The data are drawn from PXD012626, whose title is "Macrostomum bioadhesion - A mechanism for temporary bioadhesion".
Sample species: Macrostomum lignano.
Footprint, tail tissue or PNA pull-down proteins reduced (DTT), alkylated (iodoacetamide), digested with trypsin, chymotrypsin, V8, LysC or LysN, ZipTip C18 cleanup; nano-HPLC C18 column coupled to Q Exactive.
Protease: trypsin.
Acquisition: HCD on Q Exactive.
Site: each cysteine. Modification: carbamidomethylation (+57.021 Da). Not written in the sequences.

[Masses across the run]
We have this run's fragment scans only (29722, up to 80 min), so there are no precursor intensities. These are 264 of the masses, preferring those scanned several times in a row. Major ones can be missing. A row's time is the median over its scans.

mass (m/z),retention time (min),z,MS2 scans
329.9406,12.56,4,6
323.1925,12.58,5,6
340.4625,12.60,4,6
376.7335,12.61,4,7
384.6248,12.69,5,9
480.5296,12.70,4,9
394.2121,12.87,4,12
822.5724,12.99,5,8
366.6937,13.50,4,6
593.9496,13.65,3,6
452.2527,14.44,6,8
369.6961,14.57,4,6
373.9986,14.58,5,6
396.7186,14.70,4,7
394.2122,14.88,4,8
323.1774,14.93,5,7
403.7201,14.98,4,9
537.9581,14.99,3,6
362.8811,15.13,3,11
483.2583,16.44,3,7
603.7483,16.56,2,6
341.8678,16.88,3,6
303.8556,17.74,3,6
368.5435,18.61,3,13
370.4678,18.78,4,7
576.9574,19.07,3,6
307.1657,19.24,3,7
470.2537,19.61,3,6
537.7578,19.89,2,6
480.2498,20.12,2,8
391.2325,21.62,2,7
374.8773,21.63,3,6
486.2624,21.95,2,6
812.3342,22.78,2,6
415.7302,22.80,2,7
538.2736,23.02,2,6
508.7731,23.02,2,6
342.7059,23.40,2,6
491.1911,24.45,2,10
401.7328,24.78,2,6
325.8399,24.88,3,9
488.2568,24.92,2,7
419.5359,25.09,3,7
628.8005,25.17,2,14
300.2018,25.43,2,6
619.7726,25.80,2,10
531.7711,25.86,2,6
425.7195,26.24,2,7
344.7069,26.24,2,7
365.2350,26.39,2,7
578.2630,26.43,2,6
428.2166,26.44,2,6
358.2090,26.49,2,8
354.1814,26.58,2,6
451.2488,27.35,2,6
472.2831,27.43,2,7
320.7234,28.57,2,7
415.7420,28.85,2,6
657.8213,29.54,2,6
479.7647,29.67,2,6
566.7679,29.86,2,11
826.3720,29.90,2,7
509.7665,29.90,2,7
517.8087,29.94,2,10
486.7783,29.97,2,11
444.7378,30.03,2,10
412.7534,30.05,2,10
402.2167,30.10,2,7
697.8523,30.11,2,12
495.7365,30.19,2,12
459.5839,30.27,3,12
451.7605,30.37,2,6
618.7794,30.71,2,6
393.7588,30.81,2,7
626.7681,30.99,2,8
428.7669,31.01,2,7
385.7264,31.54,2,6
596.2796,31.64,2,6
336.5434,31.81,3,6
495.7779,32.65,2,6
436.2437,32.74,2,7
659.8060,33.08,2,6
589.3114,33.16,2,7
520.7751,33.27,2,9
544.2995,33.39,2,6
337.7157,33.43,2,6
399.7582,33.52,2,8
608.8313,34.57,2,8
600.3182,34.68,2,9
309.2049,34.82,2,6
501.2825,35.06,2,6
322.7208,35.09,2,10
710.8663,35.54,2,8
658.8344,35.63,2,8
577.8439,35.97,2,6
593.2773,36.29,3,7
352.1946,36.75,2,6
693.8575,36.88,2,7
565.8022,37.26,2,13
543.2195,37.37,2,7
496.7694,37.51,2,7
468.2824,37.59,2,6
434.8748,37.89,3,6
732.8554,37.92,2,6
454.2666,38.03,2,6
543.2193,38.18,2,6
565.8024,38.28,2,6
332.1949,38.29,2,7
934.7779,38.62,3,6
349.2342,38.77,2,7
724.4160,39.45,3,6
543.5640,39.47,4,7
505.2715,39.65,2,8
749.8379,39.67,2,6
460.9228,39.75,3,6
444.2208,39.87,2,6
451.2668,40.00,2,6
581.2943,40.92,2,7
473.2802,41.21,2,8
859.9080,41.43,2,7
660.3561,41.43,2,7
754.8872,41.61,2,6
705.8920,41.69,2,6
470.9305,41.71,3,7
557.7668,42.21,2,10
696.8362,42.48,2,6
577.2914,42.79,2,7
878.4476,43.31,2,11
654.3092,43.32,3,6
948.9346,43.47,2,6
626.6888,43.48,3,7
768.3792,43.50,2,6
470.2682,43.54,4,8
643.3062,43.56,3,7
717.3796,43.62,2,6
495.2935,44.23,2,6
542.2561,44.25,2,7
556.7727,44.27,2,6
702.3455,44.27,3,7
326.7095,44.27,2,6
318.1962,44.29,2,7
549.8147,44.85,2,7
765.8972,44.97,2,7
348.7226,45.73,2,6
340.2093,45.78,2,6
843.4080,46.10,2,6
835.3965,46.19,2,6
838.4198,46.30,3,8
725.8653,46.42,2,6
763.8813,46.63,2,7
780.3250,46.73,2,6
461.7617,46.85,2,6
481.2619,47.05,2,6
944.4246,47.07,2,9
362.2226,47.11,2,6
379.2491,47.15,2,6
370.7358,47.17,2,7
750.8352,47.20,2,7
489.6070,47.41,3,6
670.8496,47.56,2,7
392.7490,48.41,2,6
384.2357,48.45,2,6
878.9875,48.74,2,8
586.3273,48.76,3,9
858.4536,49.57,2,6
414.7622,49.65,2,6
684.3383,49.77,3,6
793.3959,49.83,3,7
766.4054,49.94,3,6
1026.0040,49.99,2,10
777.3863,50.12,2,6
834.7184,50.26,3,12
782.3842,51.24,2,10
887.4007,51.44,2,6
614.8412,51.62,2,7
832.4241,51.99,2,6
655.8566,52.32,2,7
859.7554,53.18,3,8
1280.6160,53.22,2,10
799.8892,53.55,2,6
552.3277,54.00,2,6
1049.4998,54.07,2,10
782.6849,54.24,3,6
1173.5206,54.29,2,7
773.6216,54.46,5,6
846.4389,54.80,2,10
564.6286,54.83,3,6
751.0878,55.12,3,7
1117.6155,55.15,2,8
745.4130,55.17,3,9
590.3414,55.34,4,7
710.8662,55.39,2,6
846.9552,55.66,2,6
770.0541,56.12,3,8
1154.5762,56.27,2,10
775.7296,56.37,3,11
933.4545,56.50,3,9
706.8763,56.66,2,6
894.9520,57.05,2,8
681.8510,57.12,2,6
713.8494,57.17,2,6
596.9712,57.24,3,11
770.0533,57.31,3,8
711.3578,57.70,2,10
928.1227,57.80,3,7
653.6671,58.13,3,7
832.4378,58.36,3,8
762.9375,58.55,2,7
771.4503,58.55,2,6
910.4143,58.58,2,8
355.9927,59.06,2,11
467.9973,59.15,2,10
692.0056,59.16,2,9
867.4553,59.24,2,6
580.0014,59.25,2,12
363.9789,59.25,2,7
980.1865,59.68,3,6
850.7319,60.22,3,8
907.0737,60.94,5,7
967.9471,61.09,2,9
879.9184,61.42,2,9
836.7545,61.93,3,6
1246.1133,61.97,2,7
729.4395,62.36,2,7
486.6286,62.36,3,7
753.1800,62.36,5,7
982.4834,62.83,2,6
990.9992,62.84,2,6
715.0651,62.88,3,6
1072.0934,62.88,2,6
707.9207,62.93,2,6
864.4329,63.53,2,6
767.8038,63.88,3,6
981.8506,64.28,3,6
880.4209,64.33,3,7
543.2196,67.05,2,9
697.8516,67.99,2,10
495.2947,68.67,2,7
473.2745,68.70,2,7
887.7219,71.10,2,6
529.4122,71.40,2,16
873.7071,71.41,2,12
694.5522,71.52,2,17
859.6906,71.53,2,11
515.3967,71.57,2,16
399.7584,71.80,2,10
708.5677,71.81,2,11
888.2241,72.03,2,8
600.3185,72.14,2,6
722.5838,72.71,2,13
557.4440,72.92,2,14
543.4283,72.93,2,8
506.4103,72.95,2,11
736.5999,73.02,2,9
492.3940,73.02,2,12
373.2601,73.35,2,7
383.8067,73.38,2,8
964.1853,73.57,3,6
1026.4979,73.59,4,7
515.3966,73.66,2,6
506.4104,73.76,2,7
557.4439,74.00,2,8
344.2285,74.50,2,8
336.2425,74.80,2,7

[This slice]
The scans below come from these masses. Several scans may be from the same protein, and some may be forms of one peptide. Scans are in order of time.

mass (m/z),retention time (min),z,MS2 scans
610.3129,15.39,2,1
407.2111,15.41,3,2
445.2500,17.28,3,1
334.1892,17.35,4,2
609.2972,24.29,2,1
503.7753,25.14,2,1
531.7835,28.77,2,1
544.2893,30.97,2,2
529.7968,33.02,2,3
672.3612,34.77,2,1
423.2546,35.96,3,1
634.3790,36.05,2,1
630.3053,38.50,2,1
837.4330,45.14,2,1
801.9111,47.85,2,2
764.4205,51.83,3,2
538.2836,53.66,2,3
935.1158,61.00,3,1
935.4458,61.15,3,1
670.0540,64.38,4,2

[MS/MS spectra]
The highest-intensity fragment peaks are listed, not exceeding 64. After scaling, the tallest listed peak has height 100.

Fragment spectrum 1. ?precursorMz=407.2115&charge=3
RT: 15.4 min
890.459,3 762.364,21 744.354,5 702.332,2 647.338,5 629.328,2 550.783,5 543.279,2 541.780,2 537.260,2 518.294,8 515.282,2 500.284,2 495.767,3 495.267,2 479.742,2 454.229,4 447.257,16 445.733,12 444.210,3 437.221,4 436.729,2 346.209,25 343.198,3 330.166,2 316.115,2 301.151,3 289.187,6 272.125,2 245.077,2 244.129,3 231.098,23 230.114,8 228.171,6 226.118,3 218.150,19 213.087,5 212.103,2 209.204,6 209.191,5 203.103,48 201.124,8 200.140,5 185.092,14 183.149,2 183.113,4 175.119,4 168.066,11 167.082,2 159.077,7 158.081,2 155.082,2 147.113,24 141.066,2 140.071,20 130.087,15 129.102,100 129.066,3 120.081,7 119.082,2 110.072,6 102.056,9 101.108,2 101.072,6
Peak labels: y1+ at 147.11, y2+ at 218.15, y3+ at 289.19, y4+ at 346.21, y5+ at 447.26, y6+ at 518.29, y7+ at 647.34, y8+ at 762.36, y9+ at 890.46, y9++ at 445.73, y10++ at 495.27, b2+ at 231.10, b3+ at 330.17, b6+ at 702.33, b11++ at 537.26, y1-H2O+ at 129.10, y1-NH3+ at 130.09, y2-H2O+ at 200.14, y2-NH3+ at 201.12, y6-H2O+ at 500.28, y7-H2O+ at 629.33, y8-H2O+ at 744.35, y9-H2O++ at 436.73, y9-NH3++ at 437.22, y11-H2O++ at 550.78, b2-H2O+ at 213.09, a2+ at 203.10, GA-CO internal at 101.07, GA internal at 129.07, TG-H2O internal at 141.07, TG internal at 159.08, ATG-H2O internal at 212.10, VK internal at 228.17, ATG internal at 230.11, KD internal at 244.13, DE internal at 245.08, ATGA internal at 301.15, DEA internal at 316.12, VKD internal at 343.20, KDEA internal at 444.21, Imm-K at 101.11, Imm-E at 102.06
Leading candidate: TEVKDEATGAAK
Confidence: 0.99
Could also be: n/a
From: Very long-chain specific acyl-CoA dehydrogenase, mitochondrial (A0A1I8FXE1)

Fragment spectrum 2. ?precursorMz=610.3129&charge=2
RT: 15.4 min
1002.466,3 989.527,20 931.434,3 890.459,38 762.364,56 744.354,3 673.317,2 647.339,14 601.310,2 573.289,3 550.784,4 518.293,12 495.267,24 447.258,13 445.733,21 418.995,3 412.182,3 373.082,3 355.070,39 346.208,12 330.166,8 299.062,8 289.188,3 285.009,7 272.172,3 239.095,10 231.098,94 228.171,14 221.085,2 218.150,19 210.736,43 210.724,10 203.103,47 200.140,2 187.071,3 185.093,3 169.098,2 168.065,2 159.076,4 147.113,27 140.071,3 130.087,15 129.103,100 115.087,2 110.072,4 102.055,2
The same neutral mass as scan 1, in a different charge state and at about the same time. Shared peaks include that scan's y4+, y5+, y6+, y7+, y8+, y9+, y9++ and y10++.
Peak labels: y1+ at 147.11, y2+ at 218.15, y3+ at 289.19, y4+ at 346.21, y5+ at 447.26, y6+ at 518.29, y7+ at 647.34, y8+ at 762.36, y9+ at 890.46, y9++ at 445.73, y10+ at 989.53, y10++ at 495.27, b2+ at 231.10, b3+ at 330.17, b5+ at 573.29, b9+ at 931.43, y1-H2O+ at 129.10, y1-NH3+ at 130.09, y2-H2O+ at 200.14, y8-H2O+ at 744.35, y11-H2O++ at 550.78, a2+ at 203.10, prec-H2O++ at 601.31, TG internal at 159.08, VK internal at 228.17, Imm-E at 102.06
Leading candidate: TEVKDEATGAAK
Confidence: 0.99
Could also be: n/a
From: Very long-chain specific acyl-CoA dehydrogenase, mitochondrial (A0A1I8FXE1)

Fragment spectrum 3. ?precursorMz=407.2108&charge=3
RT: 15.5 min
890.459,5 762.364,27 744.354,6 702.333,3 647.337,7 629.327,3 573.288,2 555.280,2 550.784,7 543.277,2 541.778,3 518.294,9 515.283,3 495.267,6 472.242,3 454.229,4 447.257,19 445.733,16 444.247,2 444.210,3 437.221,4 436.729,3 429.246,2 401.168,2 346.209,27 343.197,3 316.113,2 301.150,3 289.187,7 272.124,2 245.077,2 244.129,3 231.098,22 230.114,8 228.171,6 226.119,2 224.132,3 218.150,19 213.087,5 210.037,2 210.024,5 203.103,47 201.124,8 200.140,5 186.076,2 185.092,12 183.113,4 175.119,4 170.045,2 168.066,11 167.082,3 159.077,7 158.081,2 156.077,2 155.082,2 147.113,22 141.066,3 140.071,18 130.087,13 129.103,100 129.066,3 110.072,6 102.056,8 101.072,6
The same neutral mass as scan 2, at another charge and at about the same time. Recurring here: that scan's y4+, y5+, y6+, y7+, y8+, y9+, y9++ and y10++.
Peak labels: y1+ at 147.11, y2+ at 218.15, y3+ at 289.19, y4+ at 346.21, y5+ at 447.26, y5++ at 224.13, y6+ at 518.29, y7+ at 647.34, y8+ at 762.36, y9+ at 890.46, y9++ at 445.73, y10++ at 495.27, b2+ at 231.10, b5+ at 573.29, b6+ at 702.33, y1-H2O+ at 129.10, y1-NH3+ at 130.09, y2-H2O+ at 200.14, y2-NH3+ at 201.12, y5-H2O+ at 429.25, y7-H2O+ at 629.33, y8-H2O+ at 744.35, y9-H2O++ at 436.73, y9-NH3++ at 437.22, y11-H2O++ at 550.78, b2-H2O+ at 213.09, b5-H2O+ at 555.28, a2+ at 203.10, GA-CO internal at 101.07, GA internal at 129.07, TG-H2O internal at 141.07, TG internal at 159.08, VK internal at 228.17, ATG internal at 230.11, KD internal at 244.13, DE internal at 245.08, ATGA internal at 301.15, DEA internal at 316.11, VKD internal at 343.20, KDEA internal at 444.21, EVKD internal at 472.24, Imm-E at 102.06
Leading candidate: TEVKDEATGAAK
Confidence: 0.99
Could also be: n/a
From: Very long-chain specific acyl-CoA dehydrogenase, mitochondrial (A0A1I8FXE1)

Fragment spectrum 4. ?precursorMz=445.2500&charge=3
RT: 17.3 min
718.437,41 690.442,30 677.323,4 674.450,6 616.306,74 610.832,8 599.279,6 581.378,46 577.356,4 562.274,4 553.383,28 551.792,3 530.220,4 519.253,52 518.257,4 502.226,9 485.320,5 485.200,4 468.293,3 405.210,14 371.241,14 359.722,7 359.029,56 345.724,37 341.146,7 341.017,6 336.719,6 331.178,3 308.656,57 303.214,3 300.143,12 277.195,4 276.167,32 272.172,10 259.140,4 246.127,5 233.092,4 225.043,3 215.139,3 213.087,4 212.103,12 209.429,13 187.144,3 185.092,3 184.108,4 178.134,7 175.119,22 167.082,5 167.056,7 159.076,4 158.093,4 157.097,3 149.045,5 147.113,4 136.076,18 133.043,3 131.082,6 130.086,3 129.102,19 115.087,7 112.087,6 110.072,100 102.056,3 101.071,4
Peak labels: y1+ at 175.12, y2+ at 276.17, y3+ at 405.21, y4+ at 519.25, y5+ at 616.31, y5++ at 308.66, y10++ at 610.83, b2+ at 215.14, b3+ at 371.24, b4+ at 468.29, b5+ at 581.38, b6+ at 718.44, b6++ at 359.72, y1-NH3+ at 158.09, y2-NH3+ at 259.14, y4-NH3+ at 502.23, y5-NH3+ at 599.28, y5-NH3++ at 300.14, y9-NH3++ at 551.79, a2+ at 187.14, a5+ at 553.38, a6+ at 690.44, PN-CO internal at 184.11, PN internal at 212.10, PNE internal at 341.15, Imm-E at 102.06, Imm-H at 110.07, Imm-R-NH3 at 112.09
Leading candidate: LTRPLHPNETR
Confidence: 0.99
Could also be: n/a
From: NADH dehydrogenase [ubiquinone] iron-sulfur protein 5 (A0A1I8HQS2)

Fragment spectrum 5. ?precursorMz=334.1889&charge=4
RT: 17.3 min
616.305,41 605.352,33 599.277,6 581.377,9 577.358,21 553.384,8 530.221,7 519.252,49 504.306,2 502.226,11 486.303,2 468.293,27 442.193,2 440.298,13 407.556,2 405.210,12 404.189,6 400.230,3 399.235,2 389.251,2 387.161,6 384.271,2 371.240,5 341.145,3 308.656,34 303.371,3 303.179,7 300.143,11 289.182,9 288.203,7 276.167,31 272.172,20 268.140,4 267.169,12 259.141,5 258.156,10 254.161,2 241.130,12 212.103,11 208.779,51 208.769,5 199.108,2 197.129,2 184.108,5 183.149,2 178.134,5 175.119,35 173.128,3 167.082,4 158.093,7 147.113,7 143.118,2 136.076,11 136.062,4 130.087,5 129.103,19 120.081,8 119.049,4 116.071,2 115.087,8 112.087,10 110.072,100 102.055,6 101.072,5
Same neutral mass as scan 4, at another charge and at about the same time. Recurring here: scan 4's b4+, b5+, y1+, y2+, y3+, y4+, y5+ and y5++.
Peak labels: y1+ at 175.12, y2+ at 276.17, y3+ at 405.21, y4+ at 519.25, y5+ at 616.31, y5++ at 308.66, y10+++ at 407.56, b3+ at 371.24, b4+ at 468.29, b5+ at 581.38, y1-NH3+ at 158.09, y2-H2O+ at 258.16, y2-NH3+ at 259.14, y4-NH3+ at 502.23, y5-NH3+ at 599.28, y5-NH3++ at 300.14, b2-H2O+ at 197.13, a4+ at 440.30, a5+ at 553.38, PN-CO internal at 184.11, PN internal at 212.10, RP internal at 254.16, PNE internal at 341.15, PNET internal at 442.19, RPLH internal at 504.31, Imm-E at 102.06, Imm-H at 110.07, Imm-R-NH3 at 112.09
Leading candidate: LTRPLHPNETR
Confidence: 0.99
Could also be: n/a
From: NADH dehydrogenase [ubiquinone] iron-sulfur protein 5 (A0A1I8HQS2)

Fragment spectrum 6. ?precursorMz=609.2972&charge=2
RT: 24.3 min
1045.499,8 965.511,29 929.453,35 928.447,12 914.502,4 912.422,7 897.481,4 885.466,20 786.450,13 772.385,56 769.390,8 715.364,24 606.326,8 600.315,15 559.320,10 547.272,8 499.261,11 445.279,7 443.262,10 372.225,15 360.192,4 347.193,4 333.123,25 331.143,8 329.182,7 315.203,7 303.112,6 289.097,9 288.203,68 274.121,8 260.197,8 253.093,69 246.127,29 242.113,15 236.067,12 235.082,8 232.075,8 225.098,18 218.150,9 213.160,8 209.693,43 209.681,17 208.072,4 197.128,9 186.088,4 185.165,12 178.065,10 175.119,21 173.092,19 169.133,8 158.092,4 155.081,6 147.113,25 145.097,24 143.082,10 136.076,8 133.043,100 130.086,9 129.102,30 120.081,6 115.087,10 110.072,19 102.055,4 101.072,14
Peak labels: y1+ at 147.11, y2+ at 218.15, y3+ at 347.19, y5+ at 547.27, y7+ at 715.36, y8+ at 772.39, y9+ at 885.47, y10+ at 1045.50, b2+ at 173.09, b3+ at 333.12, y1-H2O+ at 129.10, y1-NH3+ at 130.09, y3-H2O+ at 329.18, b2-H2O+ at 155.08, a2+ at 145.10, CLG internal at 331.14, Imm-E at 102.06, Imm-C(cam) at 133.04
Leading candidate: TACLGPAAEEAK
Confidence: 0.99
Could also be: n/a
From: BTB domain-containing protein (BOX15_Mlig013387g1, A0A267F938)

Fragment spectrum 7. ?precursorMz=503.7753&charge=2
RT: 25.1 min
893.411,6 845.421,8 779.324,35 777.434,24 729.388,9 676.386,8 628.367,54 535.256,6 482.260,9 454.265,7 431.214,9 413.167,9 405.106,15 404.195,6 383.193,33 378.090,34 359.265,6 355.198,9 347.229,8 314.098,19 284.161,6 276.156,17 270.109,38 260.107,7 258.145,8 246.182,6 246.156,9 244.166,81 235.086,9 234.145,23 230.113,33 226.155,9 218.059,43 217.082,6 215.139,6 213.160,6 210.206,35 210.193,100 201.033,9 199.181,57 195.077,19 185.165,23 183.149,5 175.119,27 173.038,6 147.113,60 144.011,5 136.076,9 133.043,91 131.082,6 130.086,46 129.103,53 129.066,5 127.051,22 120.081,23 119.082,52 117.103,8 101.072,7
Peak labels: y1+ at 147.11, y2+ at 234.15, y3+ at 347.23, y6+ at 676.39, y7+ at 777.43, b2+ at 230.11, y1-H2O+ at 129.10, y1-NH3+ at 130.09, Imm-Q at 101.07
Leading candidate: TQTSIELSK
Confidence: 0.75
Could also be: another sequence or form (0.25)
From: Very long-chain specific acyl-CoA dehydrogenase, mitochondrial (A0A1I8FXE1), if the peptide is right

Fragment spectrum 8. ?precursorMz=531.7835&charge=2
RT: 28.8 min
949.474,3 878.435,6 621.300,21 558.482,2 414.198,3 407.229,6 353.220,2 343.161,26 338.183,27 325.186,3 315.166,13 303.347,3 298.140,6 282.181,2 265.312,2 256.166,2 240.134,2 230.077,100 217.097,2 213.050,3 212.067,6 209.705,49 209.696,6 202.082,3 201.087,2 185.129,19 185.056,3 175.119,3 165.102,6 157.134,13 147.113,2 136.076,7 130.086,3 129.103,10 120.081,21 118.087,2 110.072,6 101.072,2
Peak labels: y1+ at 175.12, y2+ at 338.18, y5+ at 621.30, y8+ at 878.44, y9+ at 949.47, b2+ at 185.13, b3+ at 256.17, b4-H2O+ at 325.19, a2+ at 157.13, Imm-Y at 136.08
Leading candidate: LAASVPADYR
Confidence: 0.99
Could also be: n/a
From: BTB domain-containing protein (BOX15_Mlig013387g1, A0A267F938)

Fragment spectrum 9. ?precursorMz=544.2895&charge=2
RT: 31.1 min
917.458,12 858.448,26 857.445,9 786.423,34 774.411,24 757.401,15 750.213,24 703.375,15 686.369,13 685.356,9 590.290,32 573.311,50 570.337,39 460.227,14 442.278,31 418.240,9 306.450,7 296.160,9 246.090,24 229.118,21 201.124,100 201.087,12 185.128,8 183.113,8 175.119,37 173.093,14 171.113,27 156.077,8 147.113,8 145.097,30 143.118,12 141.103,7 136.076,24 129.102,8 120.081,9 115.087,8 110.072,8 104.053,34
Peak labels: y1+ at 175.12, y4+ at 460.23, y5+ at 573.31, y7+ at 786.42, y8+ at 917.46, b2+ at 171.11, a2+ at 143.12, Imm-M at 104.05
Leading candidate: VAMNVLNNGR
Confidence: 0.80
Could also be: another sequence or form (0.20)
From: Very long-chain specific acyl-CoA dehydrogenase, mitochondrial (A0A1I8FXE1), if the peptide is right

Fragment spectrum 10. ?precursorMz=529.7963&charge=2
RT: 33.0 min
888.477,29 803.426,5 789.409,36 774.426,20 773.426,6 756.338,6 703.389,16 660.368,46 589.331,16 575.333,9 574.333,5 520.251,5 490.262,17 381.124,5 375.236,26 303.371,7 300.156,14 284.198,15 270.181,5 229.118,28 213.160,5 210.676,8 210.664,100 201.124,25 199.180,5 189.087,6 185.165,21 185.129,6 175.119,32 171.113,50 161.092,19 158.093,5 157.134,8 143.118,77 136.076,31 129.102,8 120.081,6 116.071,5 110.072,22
Peak labels: y1+ at 175.12, y3+ at 375.24, y4+ at 490.26, y5+ at 589.33, y6+ at 660.37, y7+ at 789.41, y8+ at 888.48, b2+ at 171.11, b3+ at 270.18, y1-NH3+ at 158.09, a2+ at 143.12, LS internal at 201.12, VE internal at 229.12, VEA internal at 300.16
Leading candidate: AVVEAVDLSR
Confidence: 0.99
Could also be: n/a
From: BTB domain-containing protein (BOX15_Mlig013387g1, A0A267F938)

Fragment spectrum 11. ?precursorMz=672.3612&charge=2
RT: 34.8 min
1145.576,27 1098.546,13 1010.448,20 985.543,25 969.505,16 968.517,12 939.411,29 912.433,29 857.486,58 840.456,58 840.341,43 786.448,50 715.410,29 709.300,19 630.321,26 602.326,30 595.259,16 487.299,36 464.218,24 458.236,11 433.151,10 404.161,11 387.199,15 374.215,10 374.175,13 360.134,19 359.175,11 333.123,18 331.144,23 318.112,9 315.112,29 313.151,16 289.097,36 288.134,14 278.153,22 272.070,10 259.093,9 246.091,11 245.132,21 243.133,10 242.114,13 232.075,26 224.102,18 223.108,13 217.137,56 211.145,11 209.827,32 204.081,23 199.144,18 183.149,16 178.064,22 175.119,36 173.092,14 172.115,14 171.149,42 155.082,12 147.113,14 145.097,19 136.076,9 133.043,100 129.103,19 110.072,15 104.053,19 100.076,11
Peak labels: y1+ at 175.12, y3+ at 374.22, y4+ at 487.30, y5+ at 602.33, y6+ at 715.41, y7+ at 786.45, y8+ at 857.49, y9+ at 985.54, y10+ at 1145.58, b2+ at 199.14, b3+ at 359.18, y8-NH3+ at 840.46, y9-NH3+ at 968.52, a2+ at 171.15, CQA internal at 360.13, Imm-C(cam) at 133.04
Leading candidate: VVCQAAIDLAQR
Confidence: 0.99
Could also be: n/a
From: BTB domain-containing protein (BOX15_Mlig013387g1, A0A267F938)
Apparently also in the isolation window: ATCAVMNMGEMK (2+), giving y1+ at 147.11, b2+ at 173.09, y2+ at 278.15, b3+ at 333.12, b4+ at 404.16, y4+ at 464.22, y5+ at 595.26, y6+ at 709.30, y7+ at 840.34, y8+ at 939.41, y9+ at 1010.45

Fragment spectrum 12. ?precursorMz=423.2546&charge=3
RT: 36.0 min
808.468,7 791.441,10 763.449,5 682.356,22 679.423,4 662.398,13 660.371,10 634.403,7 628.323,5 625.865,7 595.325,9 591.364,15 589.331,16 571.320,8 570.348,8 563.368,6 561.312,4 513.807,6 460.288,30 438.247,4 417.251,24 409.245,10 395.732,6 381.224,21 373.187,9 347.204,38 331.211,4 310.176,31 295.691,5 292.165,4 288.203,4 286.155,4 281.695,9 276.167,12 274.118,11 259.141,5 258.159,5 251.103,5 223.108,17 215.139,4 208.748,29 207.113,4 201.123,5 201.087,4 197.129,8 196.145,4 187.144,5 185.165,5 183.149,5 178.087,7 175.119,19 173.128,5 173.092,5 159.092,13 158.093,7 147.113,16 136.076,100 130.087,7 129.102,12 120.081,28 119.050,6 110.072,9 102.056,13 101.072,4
Peak labels: y1+ at 175.12, y2+ at 276.17, y3+ at 347.20, y4+ at 460.29, y5+ at 589.33, y6+ at 660.37, y9++ at 513.81, y10++ at 570.35, b6+ at 679.42, b7+ at 808.47, y1-NH3+ at 158.09, y2-H2O+ at 258.16, y2-NH3+ at 259.14, y5-H2O+ at 571.32, b3-NH3+ at 381.22, b5-NH3+ at 591.36, b5-H2O++ at 295.69, b6-NH3+ at 662.40, b6-H2O++ at 331.21, b7-NH3+ at 791.44, b7-H2O++ at 395.73, a1+ at 101.07, prec-H2O+++ at 417.25, Imm-E at 102.06
Leading candidate: QLRPLAELATR
Confidence: 0.99
Could also be: n/a
From: BTB domain-containing protein (BOX15_Mlig013387g1, A0A267F938)

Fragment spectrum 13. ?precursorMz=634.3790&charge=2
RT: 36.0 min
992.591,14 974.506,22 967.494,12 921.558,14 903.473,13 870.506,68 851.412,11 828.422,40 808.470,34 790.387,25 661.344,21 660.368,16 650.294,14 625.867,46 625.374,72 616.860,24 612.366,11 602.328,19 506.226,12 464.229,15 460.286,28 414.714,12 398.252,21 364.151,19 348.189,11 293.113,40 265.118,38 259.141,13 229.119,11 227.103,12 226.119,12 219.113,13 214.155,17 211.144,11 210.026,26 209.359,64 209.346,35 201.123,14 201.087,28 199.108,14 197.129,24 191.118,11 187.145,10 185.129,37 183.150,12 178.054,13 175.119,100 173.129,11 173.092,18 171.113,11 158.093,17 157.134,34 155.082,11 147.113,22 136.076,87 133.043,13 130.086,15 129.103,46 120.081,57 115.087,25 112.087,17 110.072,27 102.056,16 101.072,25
The same neutral mass as scan 12, in a different charge state and at about the same time. Shared peaks include that scan's b7+, y1+, y4+ and y6+.
Peak labels: y1+ at 175.12, y4+ at 460.29, y6+ at 660.37, y8+ at 870.51, b3+ at 398.25, b7+ at 808.47, b8+ at 921.56, b9+ at 992.59, y1-NH3+ at 158.09, y2-NH3+ at 259.14, a1+ at 101.07, a2+ at 214.16, prec-H2O++ at 625.37, prec-NH3++ at 625.87, Imm-E at 102.06, Imm-R-NH3 at 112.09
Leading candidate: QLRPLAELATR
Confidence: 0.99
Could also be: n/a
From: BTB domain-containing protein (BOX15_Mlig013387g1, A0A267F938)

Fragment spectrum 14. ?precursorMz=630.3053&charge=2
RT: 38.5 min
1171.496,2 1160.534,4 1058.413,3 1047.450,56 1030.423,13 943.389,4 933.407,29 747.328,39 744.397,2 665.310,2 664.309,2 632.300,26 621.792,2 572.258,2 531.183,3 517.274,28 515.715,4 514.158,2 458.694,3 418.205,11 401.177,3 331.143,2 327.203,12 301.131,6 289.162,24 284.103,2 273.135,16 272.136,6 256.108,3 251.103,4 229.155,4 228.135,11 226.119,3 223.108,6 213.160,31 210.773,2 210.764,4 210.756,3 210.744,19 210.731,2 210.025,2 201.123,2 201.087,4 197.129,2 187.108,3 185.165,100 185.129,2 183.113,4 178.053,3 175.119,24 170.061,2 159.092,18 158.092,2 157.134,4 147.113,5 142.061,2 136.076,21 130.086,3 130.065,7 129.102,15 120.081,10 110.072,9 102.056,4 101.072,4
Peak labels: y1+ at 175.12, y2+ at 289.16, y3+ at 418.21, y4+ at 517.27, y5+ at 632.30, y6+ at 747.33, y7+ at 933.41, y8+ at 1047.45, y9+ at 1160.53, b2+ at 213.16, b3+ at 327.20, y1-NH3+ at 158.09, y2-NH3+ at 272.14, y3-NH3+ at 401.18, y7-NH3++ at 458.69, y8-NH3+ at 1030.42, y8-NH3++ at 515.72, y9-NH3++ at 572.26, a2+ at 185.17, prec-NH3++ at 621.79, IN internal at 228.14, NW-CO internal at 273.14, NW internal at 301.13, NWDD internal at 531.18, Imm-E at 102.06, Imm-W at 159.09
Leading candidate: VINWDDVENR
Confidence: 0.99
Could also be: n/a
From: Uncharacterized protein (BOX15_Mlig028734g1, A0A267ERT7)

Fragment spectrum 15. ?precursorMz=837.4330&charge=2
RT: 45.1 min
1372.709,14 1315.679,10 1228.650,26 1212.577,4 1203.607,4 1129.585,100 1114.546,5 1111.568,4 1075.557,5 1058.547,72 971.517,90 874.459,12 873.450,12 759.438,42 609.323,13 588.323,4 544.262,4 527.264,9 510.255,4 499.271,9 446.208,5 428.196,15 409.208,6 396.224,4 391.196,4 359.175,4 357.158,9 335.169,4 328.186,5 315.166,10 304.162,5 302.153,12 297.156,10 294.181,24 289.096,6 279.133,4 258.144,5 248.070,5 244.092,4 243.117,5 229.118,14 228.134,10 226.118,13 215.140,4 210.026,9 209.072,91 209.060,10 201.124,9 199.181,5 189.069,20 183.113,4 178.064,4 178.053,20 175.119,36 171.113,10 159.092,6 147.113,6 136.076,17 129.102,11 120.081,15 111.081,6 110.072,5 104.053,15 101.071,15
Peak labels: y1+ at 175.12, y2+ at 304.16, y7+ at 759.44, y8+ at 874.46, y9+ at 971.52, y10+ at 1058.55, y11+ at 1129.59, y12+ at 1228.65, y13+ at 1315.68, y14+ at 1372.71, b2+ at 189.07, b3+ at 302.15, b4+ at 359.18, b5+ at 446.21, y11-H2O+ at 1111.57, b5-H2O+ at 428.20, b6-H2O+ at 527.26, GL internal at 171.11, GLG internal at 228.13, LGS internal at 258.14, GLGS internal at 315.17, Imm-M at 104.05
Leading candidate: MGLGSVASPDTGALLER
Confidence: 0.99
Could also be: n/a
From: Very long-chain specific acyl-CoA dehydrogenase, mitochondrial (A0A1I8FXE1)

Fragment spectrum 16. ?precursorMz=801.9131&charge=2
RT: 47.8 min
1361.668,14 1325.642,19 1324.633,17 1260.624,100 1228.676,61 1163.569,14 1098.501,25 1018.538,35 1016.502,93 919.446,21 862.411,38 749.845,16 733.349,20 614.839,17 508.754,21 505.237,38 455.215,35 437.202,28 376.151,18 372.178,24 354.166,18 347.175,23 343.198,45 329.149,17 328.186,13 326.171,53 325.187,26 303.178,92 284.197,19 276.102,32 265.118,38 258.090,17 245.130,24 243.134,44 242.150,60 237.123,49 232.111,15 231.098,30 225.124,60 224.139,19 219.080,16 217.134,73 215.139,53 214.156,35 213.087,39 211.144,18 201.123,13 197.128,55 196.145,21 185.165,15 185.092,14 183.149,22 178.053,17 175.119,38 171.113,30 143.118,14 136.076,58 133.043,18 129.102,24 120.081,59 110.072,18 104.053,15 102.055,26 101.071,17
Peak labels: y1+ at 175.12, y2+ at 303.18, y4+ at 505.24, y6+ at 733.35, y8+ at 919.45, y9+ at 1016.50, y9++ at 508.75, y10+ at 1163.57, y11+ at 1260.62, y12+ at 1361.67, b2+ at 242.15, b3+ at 343.20, b2-H2O+ at 224.14, b2-NH3+ at 225.12, b3-H2O+ at 325.19, b3-NH3+ at 326.17, a1+ at 101.07, a2+ at 214.16, PS internal at 185.09, LT-H2O internal at 197.13, LT internal at 215.14, PF-CO internal at 217.13, PF internal at 245.13, VLD internal at 328.19, Imm-F at 120.08
Leading candidate: QLTPFPSVLDSDQR
Confidence: 0.99
Could also be: n/a
From: Very long-chain specific acyl-CoA dehydrogenase, mitochondrial (A0A1I8FXE1)

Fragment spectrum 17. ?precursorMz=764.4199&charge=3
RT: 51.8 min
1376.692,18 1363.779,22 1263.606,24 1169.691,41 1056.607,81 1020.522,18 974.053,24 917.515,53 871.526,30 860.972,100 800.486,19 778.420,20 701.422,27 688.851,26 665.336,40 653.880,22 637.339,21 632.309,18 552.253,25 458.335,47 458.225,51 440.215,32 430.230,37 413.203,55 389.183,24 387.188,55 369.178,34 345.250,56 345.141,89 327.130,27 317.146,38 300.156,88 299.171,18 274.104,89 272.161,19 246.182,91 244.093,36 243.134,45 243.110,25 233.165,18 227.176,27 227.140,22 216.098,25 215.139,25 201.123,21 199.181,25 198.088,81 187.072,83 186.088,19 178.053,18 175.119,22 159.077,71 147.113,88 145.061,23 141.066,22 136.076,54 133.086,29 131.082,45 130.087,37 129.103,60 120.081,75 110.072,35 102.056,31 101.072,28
Peak labels: y1+ at 147.11, y2+ at 246.18, y3+ at 345.25, y4+ at 458.34, y6+ at 701.42, y7+ at 800.49, y8+ at 871.53, y10+ at 1056.61, y11+ at 1169.69, y12++ at 653.88, y13+ at 1363.78, y17++ at 860.97, y18++ at 917.52, y19++ at 974.05, b2+ at 159.08, b3+ at 216.10, b4+ at 345.14, b5+ at 458.23, y1-H2O+ at 129.10, y1-NH3+ at 130.09, b2-H2O+ at 141.07, b3-H2O+ at 198.09, b4-H2O+ at 327.13, b5-H2O+ at 440.22, a2+ at 131.08, a4+ at 317.15, a5+ at 430.23, SG internal at 145.06, GQ internal at 186.09, GE internal at 187.07, LL-CO internal at 199.18, EL-CO internal at 215.14, LL internal at 227.18, EL internal at 243.13, QD internal at 244.09, SGE internal at 274.10, LGQ internal at 299.17, GEL internal at 300.16, SGEL internal at 387.19, Imm-Q at 101.07, Imm-E at 102.06, Imm-H at 110.07
Leading candidate: ASGELLGQTAGHLGQAVQDIVVK
Confidence: 0.99
Could also be: n/a
From: Very long-chain specific acyl-CoA dehydrogenase, mitochondrial (A0A1I8FXE1)

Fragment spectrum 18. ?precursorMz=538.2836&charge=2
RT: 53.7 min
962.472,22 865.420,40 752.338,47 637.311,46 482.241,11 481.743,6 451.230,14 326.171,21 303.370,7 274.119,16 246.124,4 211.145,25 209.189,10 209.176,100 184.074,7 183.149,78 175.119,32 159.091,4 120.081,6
Peak labels: y1+ at 175.12, y3+ at 451.23, y4+ at 637.31, y5+ at 752.34, y6+ at 865.42, y7+ at 962.47, y7++ at 481.74, b2+ at 211.15, a2+ at 183.15, PLD internal at 326.17, Imm-F at 120.08, Imm-W at 159.09
Leading candidate: LPLDWFER
Confidence: 0.99
Could also be: n/a
From: BTB domain-containing protein (BOX15_Mlig013387g1, A0A267F938)

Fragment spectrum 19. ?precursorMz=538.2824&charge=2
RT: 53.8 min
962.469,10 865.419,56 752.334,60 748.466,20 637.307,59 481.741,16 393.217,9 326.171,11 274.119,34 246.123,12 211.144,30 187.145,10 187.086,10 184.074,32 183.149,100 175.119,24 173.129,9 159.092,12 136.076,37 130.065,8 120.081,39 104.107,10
The same precursor as scan 18 and at about the same time. Shared peaks include that scan's b2+, y1+, y4+, y5+, y6+, y7+ and y7++.
Peak labels: y1+ at 175.12, y4+ at 637.31, y5+ at 752.33, y6+ at 865.42, y7+ at 962.47, y7++ at 481.74, b2+ at 211.14, a2+ at 183.15, PLD internal at 326.17, Imm-F at 120.08, Imm-W at 159.09
Leading candidate: LPLDWFER
Confidence: 0.99
Could also be: n/a
From: BTB domain-containing protein (BOX15_Mlig013387g1, A0A267F938)

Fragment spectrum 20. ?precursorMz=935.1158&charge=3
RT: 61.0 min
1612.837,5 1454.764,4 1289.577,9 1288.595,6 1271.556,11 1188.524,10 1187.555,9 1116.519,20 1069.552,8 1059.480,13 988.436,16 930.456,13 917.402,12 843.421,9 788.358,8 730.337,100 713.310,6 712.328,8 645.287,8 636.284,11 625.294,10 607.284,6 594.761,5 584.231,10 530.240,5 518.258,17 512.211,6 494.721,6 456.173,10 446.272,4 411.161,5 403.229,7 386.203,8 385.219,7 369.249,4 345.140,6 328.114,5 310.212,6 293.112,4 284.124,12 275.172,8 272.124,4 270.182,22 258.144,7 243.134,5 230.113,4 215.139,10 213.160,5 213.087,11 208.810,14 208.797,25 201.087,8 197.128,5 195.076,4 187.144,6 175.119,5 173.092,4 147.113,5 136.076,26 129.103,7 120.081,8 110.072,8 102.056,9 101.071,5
Peak labels: y1+ at 147.11, y2+ at 275.17, y3+ at 403.23, y4+ at 518.26, y6+ at 730.34, y7+ at 843.42, y8+ at 930.46, y10+ at 1116.52, y11+ at 1187.56, y12+ at 1288.60, b4+ at 411.16, b5+ at 512.21, b6+ at 625.29, b7+ at 788.36, b8+ at 917.40, b9+ at 988.44, b9++ at 494.72, b10+ at 1059.48, b10++ at 530.24, b11+ at 1188.52, b11++ at 594.76, b12+ at 1289.58, b12++ at 645.29, y1-H2O+ at 129.10, y2-NH3+ at 258.14, y3-H2O+ at 385.22, y3-NH3+ at 386.20, y6-H2O+ at 712.33, y6-NH3+ at 713.31, b6-H2O+ at 607.28, b12-H2O+ at 1271.56, b12-H2O++ at 636.28, TA internal at 173.09, TL-CO internal at 187.14, TL-H2O internal at 197.13, EA internal at 201.09, PD internal at 213.09, TL internal at 215.14, TAG internal at 230.11, EAA internal at 272.12, YE internal at 293.11, PDD internal at 328.11, AGES internal at 345.14, PDDQ internal at 456.17, PDDQQ internal at 584.23, Imm-Q at 101.07, Imm-E at 102.06, Imm-H at 110.07, Imm-Y at 136.08
Leading candidate: ASHDTLYEAAETLLTAGESIPDDQQK
Confidence: 0.99
Could also be: n/a
From: BTB domain-containing protein (BOX15_Mlig013387g1, A0A267F938)

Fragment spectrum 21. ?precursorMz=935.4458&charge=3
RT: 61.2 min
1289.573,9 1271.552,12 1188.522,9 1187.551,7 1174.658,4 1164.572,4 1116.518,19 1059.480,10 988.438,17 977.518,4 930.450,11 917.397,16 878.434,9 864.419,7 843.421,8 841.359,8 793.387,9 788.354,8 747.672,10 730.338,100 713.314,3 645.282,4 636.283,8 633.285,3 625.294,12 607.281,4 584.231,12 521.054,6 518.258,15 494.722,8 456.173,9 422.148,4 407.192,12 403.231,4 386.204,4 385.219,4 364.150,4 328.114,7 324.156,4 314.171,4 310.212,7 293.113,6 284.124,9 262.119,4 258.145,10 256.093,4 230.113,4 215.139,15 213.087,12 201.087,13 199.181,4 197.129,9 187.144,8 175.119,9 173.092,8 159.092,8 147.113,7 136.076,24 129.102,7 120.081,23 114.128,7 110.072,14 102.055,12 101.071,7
Peak labels: y1+ at 147.11, y3+ at 403.23, y4+ at 518.26, y5+ at 633.29, y6+ at 730.34, y7+ at 843.42, y8+ at 930.45, y10+ at 1116.52, y11+ at 1187.55, b6+ at 625.29, b7+ at 788.35, b8+ at 917.40, b9+ at 988.44, b9++ at 494.72, b10+ at 1059.48, b11+ at 1188.52, b12+ at 1289.57, b12++ at 645.28, y1-H2O+ at 129.10, y2-NH3+ at 258.15, y3-H2O+ at 385.22, y3-NH3+ at 386.20, y6-NH3+ at 713.31, y16-NH3++ at 864.42, b6-H2O+ at 607.28, b12-H2O+ at 1271.55, b12-H2O++ at 636.28, TA internal at 173.09, TL-CO internal at 187.14, TL-H2O internal at 197.13, EA internal at 201.09, PD internal at 213.09, TL internal at 215.14, TAG internal at 230.11, YE internal at 293.11, PDD internal at 328.11, YEA internal at 364.15, PDDQ internal at 456.17, PDDQQ internal at 584.23, Imm-Q at 101.07, Imm-E at 102.06, Imm-H at 110.07, Imm-Y at 136.08
Leading candidate: ASHDTLYEAAETLLTAGESIPDDQQK via the M+1 peak
Confidence: 0.99
Could also be: n/a
From: BTB domain-containing protein (BOX15_Mlig013387g1, A0A267F938)

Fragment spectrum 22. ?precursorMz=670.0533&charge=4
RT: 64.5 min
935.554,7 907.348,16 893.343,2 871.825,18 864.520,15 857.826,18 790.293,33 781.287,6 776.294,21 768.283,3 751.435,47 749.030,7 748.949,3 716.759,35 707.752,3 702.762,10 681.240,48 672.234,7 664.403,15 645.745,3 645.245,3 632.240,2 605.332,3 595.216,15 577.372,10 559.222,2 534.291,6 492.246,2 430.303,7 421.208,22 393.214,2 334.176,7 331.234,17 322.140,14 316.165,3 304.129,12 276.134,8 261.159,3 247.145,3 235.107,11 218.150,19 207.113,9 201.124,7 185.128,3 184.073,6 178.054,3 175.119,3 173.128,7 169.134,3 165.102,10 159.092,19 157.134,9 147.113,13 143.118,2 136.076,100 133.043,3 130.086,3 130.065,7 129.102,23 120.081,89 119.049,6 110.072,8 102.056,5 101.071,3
Peak labels: no assignments
Leading candidate: none found

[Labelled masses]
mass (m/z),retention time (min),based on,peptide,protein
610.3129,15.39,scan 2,TEVKDEATGAAK,"Very long-chain specific acyl-CoA dehydrogenase, mitochondrial (A0A1I8FXE1)"
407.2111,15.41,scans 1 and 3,TEVKDEATGAAK,"Very long-chain specific acyl-CoA dehydrogenase, mitochondrial (A0A1I8FXE1)"
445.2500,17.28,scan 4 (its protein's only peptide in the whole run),LTRPLHPNETR,NADH dehydrogenase [ubiquinone] iron-sulfur protein 5 (A0A1I8HQS2) (rests on one peptide)
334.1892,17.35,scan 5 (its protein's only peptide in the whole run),LTRPLHPNETR,NADH dehydrogenase [ubiquinone] iron-sulfur protein 5 (A0A1I8HQS2) (rests on one peptide)
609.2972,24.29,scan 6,TACLGPAAEEAK,BTB domain-containing protein (A0A267F938)
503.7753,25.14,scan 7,TQTSIELSK (uncertain),"Very long-chain specific acyl-CoA dehydrogenase, mitochondrial (A0A1I8FXE1), if the peptide is right"
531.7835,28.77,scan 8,LAASVPADYR,BTB domain-containing protein (A0A267F938)
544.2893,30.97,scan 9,VAMNVLNNGR (uncertain),"Very long-chain specific acyl-CoA dehydrogenase, mitochondrial (A0A1I8FXE1), if the peptide is right"
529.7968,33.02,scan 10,AVVEAVDLSR,BTB domain-containing protein (A0A267F938)
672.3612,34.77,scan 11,VVCQAAIDLAQR,BTB domain-containing protein (A0A267F938)
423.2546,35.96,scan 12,QLRPLAELATR,BTB domain-containing protein (A0A267F938)
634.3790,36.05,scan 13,QLRPLAELATR,BTB domain-containing protein (A0A267F938)
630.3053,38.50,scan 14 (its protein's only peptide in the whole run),VINWDDVENR,Uncharacterized protein (A0A267ERT7) (rests on one peptide)
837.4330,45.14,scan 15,MGLGSVASPDTGALLER,"Very long-chain specific acyl-CoA dehydrogenase, mitochondrial (A0A1I8FXE1)"
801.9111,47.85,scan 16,QLTPFPSVLDSDQR,"Very long-chain specific acyl-CoA dehydrogenase, mitochondrial (A0A1I8FXE1)"
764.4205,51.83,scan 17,ASGELLGQTAGHLGQAVQDIVVK,"Very long-chain specific acyl-CoA dehydrogenase, mitochondrial (A0A1I8FXE1)"
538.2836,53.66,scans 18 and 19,LPLDWFER,BTB domain-containing protein (A0A267F938)
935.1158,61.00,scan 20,ASHDTLYEAAETLLTAGESIPDDQQK,BTB domain-containing protein (A0A267F938)
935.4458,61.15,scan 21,ASHDTLYEAAETLLTAGESIPDDQQK via the M+1 peak,BTB domain-containing protein (A0A267F938)
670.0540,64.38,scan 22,not assigned,-

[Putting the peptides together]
- Scans 1, 2, 3, 15, 16 and 17: 4 peptides of Very long-chain specific acyl-CoA dehydrogenase, mitochondrial (A0A1I8FXE1). These scans cover residues 65-78, 244-255, 485-501 and 508-530 of its 631 residues. Scans 7 and 9 may belong here too.
- Scans 6, 8, 10, 11, 12, 13, 18, 19, 20 and 21: 7 peptides of BTB domain-containing protein (BOX15_Mlig013387g1, A0A267F938). These scans cover residues 133-144, 174-181, 193-203, 419-464 and 483-494 of its 600 residues.